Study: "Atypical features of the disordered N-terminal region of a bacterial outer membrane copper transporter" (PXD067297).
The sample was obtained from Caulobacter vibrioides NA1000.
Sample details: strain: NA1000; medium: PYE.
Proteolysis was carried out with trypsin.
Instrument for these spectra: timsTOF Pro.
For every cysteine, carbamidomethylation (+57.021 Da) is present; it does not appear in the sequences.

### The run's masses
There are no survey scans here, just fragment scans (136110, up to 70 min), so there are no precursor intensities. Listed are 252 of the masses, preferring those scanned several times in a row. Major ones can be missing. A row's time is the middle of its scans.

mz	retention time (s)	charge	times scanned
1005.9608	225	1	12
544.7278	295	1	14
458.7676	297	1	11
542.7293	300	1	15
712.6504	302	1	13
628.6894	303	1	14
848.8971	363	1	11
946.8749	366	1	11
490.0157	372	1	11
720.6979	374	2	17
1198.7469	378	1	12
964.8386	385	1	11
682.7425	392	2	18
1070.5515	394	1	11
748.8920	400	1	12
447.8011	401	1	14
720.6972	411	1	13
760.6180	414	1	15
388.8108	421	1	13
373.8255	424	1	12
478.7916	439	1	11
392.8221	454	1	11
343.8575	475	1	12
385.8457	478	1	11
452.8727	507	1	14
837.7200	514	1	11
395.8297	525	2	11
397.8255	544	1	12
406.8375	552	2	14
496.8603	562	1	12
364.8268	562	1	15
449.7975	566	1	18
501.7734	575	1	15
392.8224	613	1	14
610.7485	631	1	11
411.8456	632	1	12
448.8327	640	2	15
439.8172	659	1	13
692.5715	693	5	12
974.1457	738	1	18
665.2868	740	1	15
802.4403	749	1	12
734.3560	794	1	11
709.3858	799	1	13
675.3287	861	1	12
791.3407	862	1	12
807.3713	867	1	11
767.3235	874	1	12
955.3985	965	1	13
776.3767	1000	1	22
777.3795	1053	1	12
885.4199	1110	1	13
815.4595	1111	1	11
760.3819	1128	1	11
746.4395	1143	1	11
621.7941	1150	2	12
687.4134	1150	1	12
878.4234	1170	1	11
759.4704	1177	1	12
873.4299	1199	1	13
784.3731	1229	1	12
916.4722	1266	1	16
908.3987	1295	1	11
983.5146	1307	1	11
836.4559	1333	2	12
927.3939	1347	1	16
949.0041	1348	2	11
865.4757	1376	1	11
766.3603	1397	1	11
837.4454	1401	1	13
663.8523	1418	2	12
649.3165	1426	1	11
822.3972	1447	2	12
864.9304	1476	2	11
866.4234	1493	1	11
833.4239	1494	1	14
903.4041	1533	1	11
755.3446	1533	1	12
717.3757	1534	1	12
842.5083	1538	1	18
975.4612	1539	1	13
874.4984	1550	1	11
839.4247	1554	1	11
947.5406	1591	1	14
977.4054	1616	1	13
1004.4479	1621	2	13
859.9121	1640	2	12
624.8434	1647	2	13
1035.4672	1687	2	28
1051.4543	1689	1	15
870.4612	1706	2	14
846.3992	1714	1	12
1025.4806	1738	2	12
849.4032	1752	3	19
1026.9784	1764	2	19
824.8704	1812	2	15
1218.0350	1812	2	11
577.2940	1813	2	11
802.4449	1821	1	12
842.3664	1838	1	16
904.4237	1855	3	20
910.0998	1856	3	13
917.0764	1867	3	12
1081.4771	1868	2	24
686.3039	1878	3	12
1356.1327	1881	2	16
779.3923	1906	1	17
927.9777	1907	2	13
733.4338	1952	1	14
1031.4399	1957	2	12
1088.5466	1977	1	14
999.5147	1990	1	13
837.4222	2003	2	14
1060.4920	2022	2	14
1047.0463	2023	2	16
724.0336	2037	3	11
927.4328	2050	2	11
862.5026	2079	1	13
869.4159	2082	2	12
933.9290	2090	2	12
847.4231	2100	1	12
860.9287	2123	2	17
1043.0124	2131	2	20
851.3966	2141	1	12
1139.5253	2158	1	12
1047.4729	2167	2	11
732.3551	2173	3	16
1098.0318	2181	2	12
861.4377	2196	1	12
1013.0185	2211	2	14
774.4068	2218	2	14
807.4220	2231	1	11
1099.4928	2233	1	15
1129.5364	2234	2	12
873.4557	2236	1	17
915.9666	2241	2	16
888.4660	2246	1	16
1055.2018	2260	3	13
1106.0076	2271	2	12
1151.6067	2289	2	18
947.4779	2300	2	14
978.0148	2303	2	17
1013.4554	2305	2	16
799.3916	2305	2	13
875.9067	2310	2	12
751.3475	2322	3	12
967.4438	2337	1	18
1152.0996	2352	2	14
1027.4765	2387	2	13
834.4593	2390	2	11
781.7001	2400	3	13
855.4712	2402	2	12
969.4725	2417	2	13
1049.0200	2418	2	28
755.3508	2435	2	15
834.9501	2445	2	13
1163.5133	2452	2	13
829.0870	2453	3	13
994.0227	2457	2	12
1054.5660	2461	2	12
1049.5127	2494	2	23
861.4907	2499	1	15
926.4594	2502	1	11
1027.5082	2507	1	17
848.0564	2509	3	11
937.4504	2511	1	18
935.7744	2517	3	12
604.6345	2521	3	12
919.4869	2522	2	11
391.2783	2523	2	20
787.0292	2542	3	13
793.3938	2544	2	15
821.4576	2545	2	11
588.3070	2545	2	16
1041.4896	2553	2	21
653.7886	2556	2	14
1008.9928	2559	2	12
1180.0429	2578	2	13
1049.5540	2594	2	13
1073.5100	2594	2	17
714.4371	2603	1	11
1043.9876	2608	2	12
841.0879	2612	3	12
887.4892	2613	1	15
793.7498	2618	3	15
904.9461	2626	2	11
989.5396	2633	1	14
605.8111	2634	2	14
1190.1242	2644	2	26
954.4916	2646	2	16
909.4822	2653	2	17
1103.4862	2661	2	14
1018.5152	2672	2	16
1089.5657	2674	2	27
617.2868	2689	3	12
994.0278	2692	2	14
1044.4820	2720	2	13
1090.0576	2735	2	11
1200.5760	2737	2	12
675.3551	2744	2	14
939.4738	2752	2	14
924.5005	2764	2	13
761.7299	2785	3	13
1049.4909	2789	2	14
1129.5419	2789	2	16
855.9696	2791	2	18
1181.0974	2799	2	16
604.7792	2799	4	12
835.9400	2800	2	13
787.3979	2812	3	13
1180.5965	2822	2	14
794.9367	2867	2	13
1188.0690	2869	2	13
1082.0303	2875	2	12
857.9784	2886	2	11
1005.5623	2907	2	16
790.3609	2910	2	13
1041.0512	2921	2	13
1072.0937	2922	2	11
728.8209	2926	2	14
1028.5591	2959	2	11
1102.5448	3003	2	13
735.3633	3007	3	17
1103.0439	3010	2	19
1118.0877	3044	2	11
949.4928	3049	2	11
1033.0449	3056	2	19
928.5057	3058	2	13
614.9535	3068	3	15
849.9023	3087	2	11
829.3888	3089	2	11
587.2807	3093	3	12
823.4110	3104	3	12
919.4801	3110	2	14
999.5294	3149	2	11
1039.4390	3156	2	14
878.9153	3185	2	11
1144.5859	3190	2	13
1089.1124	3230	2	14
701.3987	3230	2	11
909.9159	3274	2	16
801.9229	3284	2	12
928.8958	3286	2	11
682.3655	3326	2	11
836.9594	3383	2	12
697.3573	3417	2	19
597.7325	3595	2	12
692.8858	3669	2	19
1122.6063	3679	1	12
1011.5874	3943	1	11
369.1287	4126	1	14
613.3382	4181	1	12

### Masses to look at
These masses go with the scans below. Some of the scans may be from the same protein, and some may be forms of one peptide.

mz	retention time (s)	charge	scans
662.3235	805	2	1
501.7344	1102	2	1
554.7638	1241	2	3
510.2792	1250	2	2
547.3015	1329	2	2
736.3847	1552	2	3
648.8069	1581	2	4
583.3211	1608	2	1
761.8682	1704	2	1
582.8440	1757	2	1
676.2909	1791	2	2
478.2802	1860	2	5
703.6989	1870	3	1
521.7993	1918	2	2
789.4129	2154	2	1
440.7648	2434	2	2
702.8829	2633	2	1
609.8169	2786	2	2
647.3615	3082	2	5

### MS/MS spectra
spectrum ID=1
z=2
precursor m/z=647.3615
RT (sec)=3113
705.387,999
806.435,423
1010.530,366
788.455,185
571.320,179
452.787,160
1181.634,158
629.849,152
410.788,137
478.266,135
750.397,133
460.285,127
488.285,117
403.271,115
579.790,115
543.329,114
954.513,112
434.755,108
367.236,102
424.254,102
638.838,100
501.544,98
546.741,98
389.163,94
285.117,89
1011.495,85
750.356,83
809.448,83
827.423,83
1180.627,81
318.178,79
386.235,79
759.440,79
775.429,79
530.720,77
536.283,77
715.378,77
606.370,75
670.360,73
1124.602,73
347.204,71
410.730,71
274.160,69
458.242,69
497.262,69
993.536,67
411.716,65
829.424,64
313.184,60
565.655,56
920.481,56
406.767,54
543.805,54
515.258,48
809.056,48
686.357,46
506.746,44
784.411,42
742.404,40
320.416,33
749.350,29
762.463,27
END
ID: LGLGFTGLGFSPK
Certainty: almost certain, 99%
Source protein: Glutamate--cysteine ligase (CCNA_03527, A0A0H3CDJ0)
Explained peaks:
y_3-18 313.184
LGF internal 318.178
y_4 478.266
b_5 488.285
y_10-17^2 497.262
b_6-18 571.320
prec-17^2 638.838
y_7 705.387
b_8 759.440
y_8 806.435
y_10 1010.530
y_12 1180.627

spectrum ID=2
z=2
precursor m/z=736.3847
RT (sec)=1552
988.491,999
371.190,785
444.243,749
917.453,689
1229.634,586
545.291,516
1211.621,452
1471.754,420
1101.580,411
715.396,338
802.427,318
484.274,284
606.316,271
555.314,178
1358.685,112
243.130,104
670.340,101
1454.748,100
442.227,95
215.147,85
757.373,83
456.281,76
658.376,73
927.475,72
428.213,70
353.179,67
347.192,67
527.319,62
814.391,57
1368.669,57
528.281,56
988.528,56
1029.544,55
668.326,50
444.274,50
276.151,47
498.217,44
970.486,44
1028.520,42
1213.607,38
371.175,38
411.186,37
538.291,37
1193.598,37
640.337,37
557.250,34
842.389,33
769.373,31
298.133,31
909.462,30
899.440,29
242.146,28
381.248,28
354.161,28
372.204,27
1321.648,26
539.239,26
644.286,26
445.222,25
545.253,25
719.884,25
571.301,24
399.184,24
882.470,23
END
ID: LEQIADSGITPAEK
Certainty: almost certain, 99%
Source protein: Glutamate--cysteine ligase (CCNA_03527, A0A0H3CDJ0)
Explained peaks:
b_2 243.130
y_2 276.151
y_3 347.192
b_3-18 353.179
b_3-17 354.161
b_3 371.190
TPAE internal 399.184
QIAD internal 428.213
EQIA internal 442.227
y_4 444.243
a_4 456.281
b_4 484.274
a_5 527.319
b_5-17 538.291
y_5 545.291
b_5 555.314
y_12-18^2 606.316
y_6 658.376
b_6 670.340
y_7 715.396
b_7 757.373
y_8 802.427
b_8 814.391
y_9-18 899.440
b_9-18 909.462
y_9 917.453
b_9 927.475
y_10-18 970.486
y_10 988.491
b_10 1028.520
y_11 1101.580
y_12-18 1211.621
y_12 1229.634
y_13 1358.685
prec 1471.754

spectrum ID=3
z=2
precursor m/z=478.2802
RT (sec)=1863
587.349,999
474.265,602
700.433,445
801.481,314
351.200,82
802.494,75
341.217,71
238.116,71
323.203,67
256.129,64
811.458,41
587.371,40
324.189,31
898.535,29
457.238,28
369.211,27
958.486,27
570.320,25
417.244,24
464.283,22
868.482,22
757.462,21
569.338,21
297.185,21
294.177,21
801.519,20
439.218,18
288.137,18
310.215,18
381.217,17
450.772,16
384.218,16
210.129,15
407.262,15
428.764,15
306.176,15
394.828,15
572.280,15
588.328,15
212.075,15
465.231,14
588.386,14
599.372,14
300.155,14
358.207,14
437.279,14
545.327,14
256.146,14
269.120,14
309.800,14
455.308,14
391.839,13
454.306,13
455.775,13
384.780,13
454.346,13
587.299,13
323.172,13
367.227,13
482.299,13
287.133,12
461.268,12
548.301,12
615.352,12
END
ID: GPTIIGLER
Certainty: almost certain, 99%
Source protein: Glutamate--cysteine ligase (CCNA_03527, A0A0H3CDJ0)
Explained peaks:
b_3-18 238.116
b_3 256.129
y_2-17 287.133
y_5^2 294.177
GLE internal 300.155
a_4 341.217
b_4-18 351.200
b_4 369.211
y_3 417.244
y_4-17 457.238
b_5-18 464.283
y_4 474.265
b_5 482.299
y_5-18 569.338
y_5-17 570.320
y_5 587.349
y_6 700.433
y_7 801.481
y_8 898.535

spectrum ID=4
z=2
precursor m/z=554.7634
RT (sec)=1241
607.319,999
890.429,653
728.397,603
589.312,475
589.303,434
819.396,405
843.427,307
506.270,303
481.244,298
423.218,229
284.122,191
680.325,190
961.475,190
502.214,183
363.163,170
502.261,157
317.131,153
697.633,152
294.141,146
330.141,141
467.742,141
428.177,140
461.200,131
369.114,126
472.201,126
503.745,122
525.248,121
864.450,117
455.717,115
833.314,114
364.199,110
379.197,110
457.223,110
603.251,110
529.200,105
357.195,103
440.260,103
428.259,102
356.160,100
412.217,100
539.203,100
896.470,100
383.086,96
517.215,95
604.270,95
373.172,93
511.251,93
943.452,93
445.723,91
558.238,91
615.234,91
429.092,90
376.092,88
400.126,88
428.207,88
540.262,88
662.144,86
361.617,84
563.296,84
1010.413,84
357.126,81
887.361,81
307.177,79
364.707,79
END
ID: HTGPLTPDAAE
Certainty: almost certain, 98%
Source protein: Thiol:disulfide interchange protein tlpA (CCNA_03788, A0A0H3CED5)
Explained peaks:
PDA internal 284.122
b_9^2 445.723
b_10^2 481.244
y_5 502.214
b_5 506.270
b_6-18 589.312
y_6 603.251
b_6 607.319
b_8 819.396
b_9 890.429
b_10-18 943.452
b_10 961.475

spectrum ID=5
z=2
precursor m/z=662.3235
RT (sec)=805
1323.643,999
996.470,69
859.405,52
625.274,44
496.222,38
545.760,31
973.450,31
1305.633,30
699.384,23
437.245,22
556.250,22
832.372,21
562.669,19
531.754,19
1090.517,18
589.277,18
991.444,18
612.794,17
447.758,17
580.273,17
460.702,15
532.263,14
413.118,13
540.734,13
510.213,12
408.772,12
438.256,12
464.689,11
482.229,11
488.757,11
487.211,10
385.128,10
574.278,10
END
ID: VLDHCHASAVSK
Certainty: almost certain, 99%
Source protein: DNA polymerase III subunit gamma/tau (dnaX, A0A0H3C6E2)
Explained peaks:
b_8^2 460.702
b_9-18^2 487.211
b_9^2 496.222
b_10^2 545.760
y_10^2 556.250
b_11-18^2 580.273
b_11^2 589.277
y_11^2 612.794
b_5 625.274
y_7 699.384
y_8 859.405
b_9-18 973.450
b_9 991.444
y_9 996.470
b_10 1090.517
prec 1323.643

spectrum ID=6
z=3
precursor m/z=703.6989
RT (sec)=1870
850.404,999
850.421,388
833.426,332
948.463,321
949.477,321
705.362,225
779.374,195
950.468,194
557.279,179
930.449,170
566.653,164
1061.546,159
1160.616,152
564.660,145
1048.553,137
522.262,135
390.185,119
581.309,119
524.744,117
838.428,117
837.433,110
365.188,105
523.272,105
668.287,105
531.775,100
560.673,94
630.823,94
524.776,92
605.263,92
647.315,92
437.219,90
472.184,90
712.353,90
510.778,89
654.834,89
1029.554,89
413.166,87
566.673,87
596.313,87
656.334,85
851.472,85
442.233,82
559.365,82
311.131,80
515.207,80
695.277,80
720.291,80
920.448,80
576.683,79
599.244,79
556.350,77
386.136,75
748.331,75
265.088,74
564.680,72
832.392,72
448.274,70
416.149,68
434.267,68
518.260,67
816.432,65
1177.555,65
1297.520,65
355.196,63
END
ID: LHDLQDGAVVIDGQDVSTVK
Certainty: highly likely, 90%
Source protein: Multidrug resistance ABC transporter, ATP-binding and permease components (CCNA_03533, A0A0H3CF72)
Explained peaks:
b_7^2 390.185
y_4 434.267
y_10-18^2 522.262
b_10^2 524.776
b_11^2 581.309
b_7 779.374
b_8-18 832.392
y_8 833.426
b_16^2 838.428
b_8 850.404
y_9-18 930.449
y_9 948.463
b_9 949.477
b_10 1048.553
y_10 1061.546
y_11 1160.616

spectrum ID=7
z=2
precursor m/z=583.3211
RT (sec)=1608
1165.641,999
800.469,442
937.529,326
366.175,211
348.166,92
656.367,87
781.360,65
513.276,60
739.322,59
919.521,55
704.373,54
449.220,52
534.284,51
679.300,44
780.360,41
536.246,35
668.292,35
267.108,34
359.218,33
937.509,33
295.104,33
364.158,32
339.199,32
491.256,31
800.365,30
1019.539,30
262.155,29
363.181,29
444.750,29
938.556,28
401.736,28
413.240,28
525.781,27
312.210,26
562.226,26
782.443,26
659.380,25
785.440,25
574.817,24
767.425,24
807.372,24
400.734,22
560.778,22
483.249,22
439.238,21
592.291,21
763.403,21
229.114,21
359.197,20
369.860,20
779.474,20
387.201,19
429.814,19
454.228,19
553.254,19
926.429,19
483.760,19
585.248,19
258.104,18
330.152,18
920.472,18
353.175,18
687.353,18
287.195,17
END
ID: VEHPQLMALK
Certainty: about even, 60%
Lower-ranked matches: something unlisted (about even, 40%)
Source protein: Thiol:disulfide interchange protein tlpA (CCNA_03788, A0A0H3CED5), if the peptide is right
Explained peaks:
b_3-18 348.166
b_3 366.175
y_7^2 400.734
prec-17^2 574.817
b_6-17 687.353
b_6 704.373
y_7 800.469
y_8 937.529
b_9 1019.539
prec 1165.641

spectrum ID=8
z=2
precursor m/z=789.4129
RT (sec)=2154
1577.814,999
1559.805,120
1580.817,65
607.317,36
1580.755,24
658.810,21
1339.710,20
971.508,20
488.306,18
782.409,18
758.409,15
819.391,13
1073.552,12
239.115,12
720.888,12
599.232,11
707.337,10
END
Compared with scan 4, this peptide measures about 469.30 Da heavier. Recurring here: that scan's b_6 and b_8. Moved by the same mass: scan 4's y_5 to 971.508 (y_9 here).
ID: HTGPLTPDAAEDLLK
Certainty: highly likely, 90%
Source protein: Thiol:disulfide interchange protein tlpA (CCNA_03788, A0A0H3CED5)
Explained peaks:
b_2 239.115
y_4 488.306
b_6 607.317
y_14^2 720.888
b_8 819.391
y_9 971.508
y_13 1339.710
prec 1577.814

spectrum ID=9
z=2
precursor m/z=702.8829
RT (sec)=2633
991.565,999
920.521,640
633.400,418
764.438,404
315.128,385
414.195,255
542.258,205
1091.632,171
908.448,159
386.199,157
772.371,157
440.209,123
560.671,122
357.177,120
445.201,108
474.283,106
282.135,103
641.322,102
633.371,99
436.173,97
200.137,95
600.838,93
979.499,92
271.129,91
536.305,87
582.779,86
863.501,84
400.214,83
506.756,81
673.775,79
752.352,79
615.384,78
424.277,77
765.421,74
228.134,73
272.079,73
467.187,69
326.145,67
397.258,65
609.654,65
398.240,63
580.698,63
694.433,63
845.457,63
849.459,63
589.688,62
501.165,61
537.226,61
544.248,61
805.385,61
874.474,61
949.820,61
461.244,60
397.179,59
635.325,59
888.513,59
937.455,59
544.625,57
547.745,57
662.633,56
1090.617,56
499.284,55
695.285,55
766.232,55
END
ID: ADQVAGVMPLYLK
Certainty: almost certain, 99%
Source protein: GNAT family N-acetyltransferase (CCNA_02239, A0A0H3C9C0)
Explained peaks:
QV-28 internal 200.137
QV internal 228.134
b_3 315.128
a_4 386.199
b_4-17 397.179
b_4 414.195
b_6 542.258
y_5 633.400
b_7 641.322
y_6 764.438
b_8 772.371
y_7 863.501
y_8 920.521
y_9 991.565
y_10 1090.617

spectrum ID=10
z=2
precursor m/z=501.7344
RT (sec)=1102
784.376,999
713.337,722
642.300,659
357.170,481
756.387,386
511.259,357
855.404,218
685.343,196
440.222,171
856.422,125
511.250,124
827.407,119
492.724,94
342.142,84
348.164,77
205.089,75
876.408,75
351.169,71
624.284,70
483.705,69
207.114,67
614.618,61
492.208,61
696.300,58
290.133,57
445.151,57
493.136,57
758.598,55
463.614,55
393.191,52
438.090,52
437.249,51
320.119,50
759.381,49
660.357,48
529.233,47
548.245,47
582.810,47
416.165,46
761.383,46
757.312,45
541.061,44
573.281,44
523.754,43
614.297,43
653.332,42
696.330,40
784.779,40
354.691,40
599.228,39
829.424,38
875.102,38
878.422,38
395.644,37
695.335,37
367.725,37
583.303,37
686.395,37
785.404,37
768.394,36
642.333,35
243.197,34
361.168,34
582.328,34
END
ID: RAPDAMAAAE
Certainty: almost certain, 99%
Source protein: DNA polymerase III subunit gamma/tau (dnaX, A0A0H3C6E2)
Explained peaks:
y_3 290.133
b_7-18^2 348.164
b_7^2 357.170
y_4 361.168
b_4 440.222
y_5 492.208
prec-18^2 492.724
b_5 511.259
b_6-18 624.284
b_6 642.300
a_7 685.343
b_7-17 696.300
b_7 713.337
y_8-18 757.312
b_8 784.376
a_9 827.407
b_9 855.404

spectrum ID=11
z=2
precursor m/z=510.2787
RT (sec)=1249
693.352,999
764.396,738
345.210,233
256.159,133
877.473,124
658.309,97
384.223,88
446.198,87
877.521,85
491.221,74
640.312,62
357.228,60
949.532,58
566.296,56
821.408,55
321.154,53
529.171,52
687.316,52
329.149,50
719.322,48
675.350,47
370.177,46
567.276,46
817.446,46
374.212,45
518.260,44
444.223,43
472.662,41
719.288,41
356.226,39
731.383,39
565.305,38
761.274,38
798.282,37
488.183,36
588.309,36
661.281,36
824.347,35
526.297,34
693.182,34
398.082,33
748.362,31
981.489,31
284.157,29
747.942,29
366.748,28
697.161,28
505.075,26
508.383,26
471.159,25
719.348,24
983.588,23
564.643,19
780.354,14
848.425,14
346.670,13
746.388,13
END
ID: AALAGAGYPTK
Certainty: almost certain, 99%
Source protein: Major facilitator superfamily transporter (CCNA_00025, A0A0H3C3L7)
Explained peaks:
y_3 345.210
a_5 356.226
b_5 384.223
y_5 565.305
b_8 675.350
y_7 693.352
y_8-18 746.388
y_8 764.396
y_9 877.473

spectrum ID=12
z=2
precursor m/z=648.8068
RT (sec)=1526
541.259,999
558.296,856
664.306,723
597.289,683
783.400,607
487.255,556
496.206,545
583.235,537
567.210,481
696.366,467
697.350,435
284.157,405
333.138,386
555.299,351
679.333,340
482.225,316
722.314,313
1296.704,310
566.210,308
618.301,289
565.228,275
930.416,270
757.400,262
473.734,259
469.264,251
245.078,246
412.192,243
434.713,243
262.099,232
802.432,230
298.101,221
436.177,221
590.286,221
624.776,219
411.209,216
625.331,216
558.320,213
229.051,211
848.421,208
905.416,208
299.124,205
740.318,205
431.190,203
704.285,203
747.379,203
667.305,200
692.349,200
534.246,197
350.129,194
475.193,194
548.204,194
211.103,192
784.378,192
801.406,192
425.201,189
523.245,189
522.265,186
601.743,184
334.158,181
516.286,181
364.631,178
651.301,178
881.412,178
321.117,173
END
ID: STLANAGVSYANE
Certainty: almost certain, 99%
Source protein: Major facilitator superfamily transporter (CCNA_00025, A0A0H3C3L7)
Explained peaks:
y_2-17 245.078
y_2 262.099
b_3-18 284.157
y_3 333.138
b_5 487.255
y_4 496.206
b_6-17 541.259
b_6 558.296
y_5-18 565.228
y_5-17 566.210
y_5 583.235
b_7-18 597.289
y_6-18 664.306
b_8-18 696.366
b_8-17 697.350
b_9-18 783.400
b_9-17 784.378
b_9 801.406

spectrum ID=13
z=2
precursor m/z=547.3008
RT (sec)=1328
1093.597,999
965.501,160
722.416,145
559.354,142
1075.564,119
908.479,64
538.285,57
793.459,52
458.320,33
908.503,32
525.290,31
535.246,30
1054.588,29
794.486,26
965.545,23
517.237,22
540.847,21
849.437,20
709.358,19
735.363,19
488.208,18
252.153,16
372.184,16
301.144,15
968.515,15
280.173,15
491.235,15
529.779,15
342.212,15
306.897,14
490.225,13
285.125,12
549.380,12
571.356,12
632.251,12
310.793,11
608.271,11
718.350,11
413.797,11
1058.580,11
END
ID: KGDAYTVLAR
Certainty: almost certain, 99%
Source protein: DNA polymerase III subunit gamma/tau (dnaX, A0A0H3C6E2)
Explained peaks:
y_3-17 342.212
b_4 372.184
b_5-18 517.237
b_5 535.246
y_5 559.354
y_6 722.416
b_7 735.363
y_7 793.459
y_8 908.479
y_9 965.501
prec 1093.597

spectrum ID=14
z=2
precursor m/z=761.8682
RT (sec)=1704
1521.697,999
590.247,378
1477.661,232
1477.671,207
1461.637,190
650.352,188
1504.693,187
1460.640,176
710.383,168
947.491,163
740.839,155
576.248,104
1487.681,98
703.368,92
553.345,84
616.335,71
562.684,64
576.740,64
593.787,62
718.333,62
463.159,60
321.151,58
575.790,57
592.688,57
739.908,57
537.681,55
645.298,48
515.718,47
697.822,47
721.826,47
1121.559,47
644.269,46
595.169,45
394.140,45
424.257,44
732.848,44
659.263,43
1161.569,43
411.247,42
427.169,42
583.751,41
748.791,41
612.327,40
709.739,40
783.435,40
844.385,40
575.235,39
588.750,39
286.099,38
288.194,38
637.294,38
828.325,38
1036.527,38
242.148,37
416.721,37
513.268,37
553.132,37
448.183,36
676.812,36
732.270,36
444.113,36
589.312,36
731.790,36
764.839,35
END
ID: LQCSSPFSPVTGSR
Certainty: highly likely, 90%
Source protein: GNAT family N-acetyltransferase (CCNA_02239, A0A0H3C9C0)
Explained peaks:
b_2 242.148
y_8-18^2 416.721
b_5 576.248
y_6 616.335
y_7 703.368
y_9 947.491
y_11 1121.559

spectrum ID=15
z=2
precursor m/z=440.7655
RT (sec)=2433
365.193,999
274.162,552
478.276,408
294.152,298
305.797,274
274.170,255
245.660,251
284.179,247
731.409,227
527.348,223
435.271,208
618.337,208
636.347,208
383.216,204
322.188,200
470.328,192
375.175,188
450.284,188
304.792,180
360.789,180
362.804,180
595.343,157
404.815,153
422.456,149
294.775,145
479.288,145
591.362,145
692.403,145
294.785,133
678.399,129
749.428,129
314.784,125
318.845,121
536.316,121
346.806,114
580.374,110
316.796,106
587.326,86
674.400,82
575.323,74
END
ID: GVHALLTGL
Certainty: almost certain, 98%
Source protein: Glutamate--cysteine ligase (CCNA_03527, A0A0H3CDJ0)
Explained peaks:
b_3 294.152
HAL internal 322.188
b_4 365.193
HALL internal 435.271
a_5 450.284
b_5 478.276
b_6 591.362
b_7-18 674.400
b_7 692.403
b_8-18 731.409
b_8 749.428

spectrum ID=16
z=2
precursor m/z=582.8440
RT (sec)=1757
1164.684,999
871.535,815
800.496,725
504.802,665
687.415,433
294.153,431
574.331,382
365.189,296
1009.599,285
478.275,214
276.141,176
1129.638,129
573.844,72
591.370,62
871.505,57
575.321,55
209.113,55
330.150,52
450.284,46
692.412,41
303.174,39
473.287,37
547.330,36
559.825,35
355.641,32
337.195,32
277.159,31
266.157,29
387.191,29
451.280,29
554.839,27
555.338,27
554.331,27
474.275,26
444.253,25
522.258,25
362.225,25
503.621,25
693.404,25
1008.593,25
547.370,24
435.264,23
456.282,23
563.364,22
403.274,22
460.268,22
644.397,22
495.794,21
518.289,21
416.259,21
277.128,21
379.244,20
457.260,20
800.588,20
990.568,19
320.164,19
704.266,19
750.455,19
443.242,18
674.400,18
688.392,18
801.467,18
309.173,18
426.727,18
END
Relative to scan 15, the neutral mass is about 284.16 Da heavier. The peaks in common include scan 15's b_3, b_4, b_5, b_6 and b_7.
ID: GVHALLTGLQR
Certainty: almost certain, 99%
Source protein: Glutamate--cysteine ligase (CCNA_03527, A0A0H3CDJ0)
Explained peaks:
a_3 266.157
b_3-18 276.141
b_3 294.153
y_2 303.174
b_4 365.189
y_3 416.259
a_5 450.284
b_5-18 460.268
y_4 473.287
b_5 478.275
b_10^2 495.794
y_9^2 504.802
y_10^2 554.331
a_6 563.364
prec-18^2 573.844
y_5 574.331
b_6 591.370
b_7-18 674.400
y_6 687.415
b_7 692.412
y_7 800.496
y_8 871.535
b_10 990.568
y_9 1008.593
prec 1164.684

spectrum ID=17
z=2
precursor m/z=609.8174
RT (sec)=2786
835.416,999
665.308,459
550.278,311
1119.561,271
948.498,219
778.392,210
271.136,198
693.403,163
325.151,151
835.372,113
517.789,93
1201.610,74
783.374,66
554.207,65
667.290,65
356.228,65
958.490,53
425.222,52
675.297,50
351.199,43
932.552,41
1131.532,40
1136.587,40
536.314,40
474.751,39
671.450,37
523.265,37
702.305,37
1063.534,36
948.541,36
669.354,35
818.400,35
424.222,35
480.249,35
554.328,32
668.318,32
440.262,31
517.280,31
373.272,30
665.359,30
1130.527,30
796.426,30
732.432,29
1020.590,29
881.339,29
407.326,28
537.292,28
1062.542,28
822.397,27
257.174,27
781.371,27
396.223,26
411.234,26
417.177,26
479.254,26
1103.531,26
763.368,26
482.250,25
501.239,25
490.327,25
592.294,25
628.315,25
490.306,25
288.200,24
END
ID: VGNLGLDMMLR
Certainty: almost certain, 99%
Source protein: Glutamate--cysteine ligase (CCNA_03527, A0A0H3CDJ0)
Explained peaks:
b_3 271.136
y_2 288.200
GLDM internal 417.177
b_5-17 424.222
y_8^2 474.751
y_9-17^2 523.265
b_6-18 536.314
y_4 550.278
b_6 554.328
y_5 665.308
b_7 669.354
y_6 778.392
b_8-17 783.374
y_7 835.416
y_8 948.498
y_9 1062.542
y_10 1119.561

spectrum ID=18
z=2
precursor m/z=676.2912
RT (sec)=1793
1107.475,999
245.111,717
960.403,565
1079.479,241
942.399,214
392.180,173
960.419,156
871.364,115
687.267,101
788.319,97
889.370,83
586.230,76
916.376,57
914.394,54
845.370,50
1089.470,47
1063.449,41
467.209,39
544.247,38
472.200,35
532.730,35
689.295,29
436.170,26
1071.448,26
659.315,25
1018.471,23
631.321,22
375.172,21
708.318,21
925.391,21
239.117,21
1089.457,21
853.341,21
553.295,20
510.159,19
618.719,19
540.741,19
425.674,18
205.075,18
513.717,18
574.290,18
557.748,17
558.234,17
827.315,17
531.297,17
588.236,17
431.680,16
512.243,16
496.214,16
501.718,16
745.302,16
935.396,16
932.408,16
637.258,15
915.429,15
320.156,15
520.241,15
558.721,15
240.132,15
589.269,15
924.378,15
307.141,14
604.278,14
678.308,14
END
ID: DFADHTTTAFPE
Certainty: almost certain, 99%
Source protein: Glutamate--cysteine ligase (CCNA_03527, A0A0H3CDJ0)
Explained peaks:
y_2 245.111
y_3 392.180
b_5 586.230
b_6 687.267
b_7 788.319
b_8-18 871.364
b_8 889.370
a_9 932.408
b_9-18 942.399
b_9 960.403
a_10 1079.479
b_10-18 1089.457
y_10 1089.470
b_10 1107.475

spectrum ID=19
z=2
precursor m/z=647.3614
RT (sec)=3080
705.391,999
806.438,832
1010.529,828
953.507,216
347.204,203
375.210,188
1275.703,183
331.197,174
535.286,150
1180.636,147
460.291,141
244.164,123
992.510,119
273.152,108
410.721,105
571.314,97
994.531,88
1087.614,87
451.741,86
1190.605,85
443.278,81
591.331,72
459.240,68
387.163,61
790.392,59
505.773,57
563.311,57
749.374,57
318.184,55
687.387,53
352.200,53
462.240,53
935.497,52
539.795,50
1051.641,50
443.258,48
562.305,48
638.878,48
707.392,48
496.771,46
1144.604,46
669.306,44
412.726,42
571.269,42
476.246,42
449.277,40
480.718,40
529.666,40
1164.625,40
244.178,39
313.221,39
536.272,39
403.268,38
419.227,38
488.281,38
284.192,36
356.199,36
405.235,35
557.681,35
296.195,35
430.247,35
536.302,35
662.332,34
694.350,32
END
The same precursor as scan 1. Shared peaks include that scan's b_5, y_7, y_8, y_10 and y_12.
ID: LGLGFTGLGFSPK
Certainty: almost certain, 99%
Source protein: Glutamate--cysteine ligase (CCNA_03527, A0A0H3CDJ0)
Explained peaks:
y_2 244.164
b_3 284.192
y_3 331.197
LGFT internal 419.227
a_5 460.291
b_5 488.281
y_10^2 505.773
y_5 535.286
y_11^2 562.305
b_6-18 571.314
y_7-18 687.387
y_7 705.391
y_8 806.438
y_9-18 935.497
y_9 953.507
y_10-18 992.510
y_10 1010.529
y_12 1180.636

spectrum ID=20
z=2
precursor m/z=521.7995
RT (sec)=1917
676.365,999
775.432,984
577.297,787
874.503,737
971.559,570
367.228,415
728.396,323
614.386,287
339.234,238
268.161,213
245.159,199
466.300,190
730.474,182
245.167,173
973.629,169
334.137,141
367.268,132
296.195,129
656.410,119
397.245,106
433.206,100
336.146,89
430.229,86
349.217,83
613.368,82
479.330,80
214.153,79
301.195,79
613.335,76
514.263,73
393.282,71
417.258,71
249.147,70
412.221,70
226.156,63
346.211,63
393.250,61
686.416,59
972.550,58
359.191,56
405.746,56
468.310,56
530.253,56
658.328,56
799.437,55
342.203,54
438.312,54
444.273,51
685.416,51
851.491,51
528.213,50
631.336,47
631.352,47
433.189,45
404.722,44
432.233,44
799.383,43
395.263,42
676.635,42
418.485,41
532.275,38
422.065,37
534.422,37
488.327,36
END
ID: APVVVFADPK
Certainty: almost certain, 99%
Source protein: Major facilitator superfamily transporter (CCNA_00025, A0A0H3C3L7)
Explained peaks:
y_2-18 226.156
b_3 268.161
PVV internal 296.195
FAD internal 334.137
VVF internal 346.211
y_3 359.191
b_4 367.228
PVVV internal 395.263
y_4-18 412.221
y_4 430.229
VFAD internal 433.206
b_5 466.300
y_5 577.297
b_6 613.368
y_6 676.365
y_7 775.432
b_8 799.437
y_8 874.503
y_9 971.559

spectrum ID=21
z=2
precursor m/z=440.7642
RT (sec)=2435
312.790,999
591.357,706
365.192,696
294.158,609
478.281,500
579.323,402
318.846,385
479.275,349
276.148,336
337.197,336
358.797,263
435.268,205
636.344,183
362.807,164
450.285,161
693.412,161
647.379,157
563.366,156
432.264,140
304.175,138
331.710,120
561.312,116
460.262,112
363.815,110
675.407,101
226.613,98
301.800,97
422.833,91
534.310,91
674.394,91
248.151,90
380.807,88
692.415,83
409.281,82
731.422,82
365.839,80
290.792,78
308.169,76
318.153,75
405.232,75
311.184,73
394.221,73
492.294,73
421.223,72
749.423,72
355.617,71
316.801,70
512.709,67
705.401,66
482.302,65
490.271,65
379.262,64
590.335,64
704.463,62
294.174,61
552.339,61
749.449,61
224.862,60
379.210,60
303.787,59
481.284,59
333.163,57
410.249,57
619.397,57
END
The same precursor as scan 15 and at about the same time. Recurring here: that scan's b_3, b_4, b_5, b_6, b_7 and b_8.
ID: GVHALLTGL
Certainty: almost certain, 98%
Source protein: Glutamate--cysteine ligase (CCNA_03527, A0A0H3CDJ0)
Explained peaks:
b_3-18 276.148
b_3 294.158
a_4 337.197
b_4 365.192
a_5 450.285
b_5-18 460.262
b_5 478.281
a_6 563.366
b_6 591.357
b_7-18 674.394
b_7 692.415
b_8-18 731.422
b_8 749.423

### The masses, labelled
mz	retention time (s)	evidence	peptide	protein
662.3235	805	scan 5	VLDHCHASAVSK	dnaX
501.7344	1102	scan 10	RAPDAMAAAE	dnaX
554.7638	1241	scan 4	HTGPLTPDAAE	Thiol:disulfide interchange protein tlpA (A0A0H3CED5)
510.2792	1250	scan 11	AALAGAGYPTK	Major facilitator superfamily transporter (A0A0H3C3L7)
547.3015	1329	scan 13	KGDAYTVLAR	dnaX
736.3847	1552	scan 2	LEQIADSGITPAEK	Glutamate--cysteine ligase (A0A0H3CDJ0)
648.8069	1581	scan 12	STLANAGVSYANE	Major facilitator superfamily transporter (A0A0H3C3L7)
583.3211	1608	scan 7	VEHPQLMALK (uncertain)	Thiol:disulfide interchange protein tlpA (A0A0H3CED5), if the peptide is right
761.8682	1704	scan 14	LQCSSPFSPVTGSR	GNAT family N-acetyltransferase (A0A0H3C9C0)
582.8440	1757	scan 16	GVHALLTGLQR	Glutamate--cysteine ligase (A0A0H3CDJ0)
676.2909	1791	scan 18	DFADHTTTAFPE	Glutamate--cysteine ligase (A0A0H3CDJ0)
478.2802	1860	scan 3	GPTIIGLER	Glutamate--cysteine ligase (A0A0H3CDJ0)
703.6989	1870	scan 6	LHDLQDGAVVIDGQDVSTVK	Multidrug resistance ABC transporter, ATP-binding and permease components (A0A0H3CF72)
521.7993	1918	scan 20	APVVVFADPK	Major facilitator superfamily transporter (A0A0H3C3L7)
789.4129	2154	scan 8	HTGPLTPDAAEDLLK	Thiol:disulfide interchange protein tlpA (A0A0H3CED5)
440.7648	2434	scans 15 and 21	GVHALLTGL	Glutamate--cysteine ligase (A0A0H3CDJ0)
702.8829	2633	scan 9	ADQVAGVMPLYLK	GNAT family N-acetyltransferase (A0A0H3C9C0)
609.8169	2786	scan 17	VGNLGLDMMLR	Glutamate--cysteine ligase (A0A0H3CDJ0)
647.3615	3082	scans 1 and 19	LGLGFTGLGFSPK	Glutamate--cysteine ligase (A0A0H3CDJ0)

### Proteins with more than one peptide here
- Scans 1, 2, 3, 15, 16, 17, 18, 19 and 21: 7 peptides of Glutamate--cysteine ligase (CCNA_03527, A0A0H3CDJ0). These scans cover residues 57-67, 76-84, 128-140, 164-174, 299-310 and 418-431 of its 453 residues.
- Scans 4 and 8: 2 peptides of Thiol:disulfide interchange protein tlpA (CCNA_03788, A0A0H3CED5). These scans cover residues 153-167 of its 170 residues. Scan 7 may belong here too.
- Scans 5, 10 and 13: 3 peptides of DNA polymerase III subunit gamma/tau (dnaX, A0A0H3C6E2). These scans cover residues 52-61, 344-355 and 400-409 of its 608 residues.
- Scans 9 and 14: 2 peptides of GNAT family N-acetyltransferase (CCNA_02239, A0A0H3C9C0). These scans cover residues 69-81 and 109-122 of its 390 residues.
- Scans 11, 12 and 20: 3 peptides of Major facilitator superfamily transporter (CCNA_00025, A0A0H3C3L7). These scans cover residues 347-356, 379-391 and 434-444 of its 550 residues.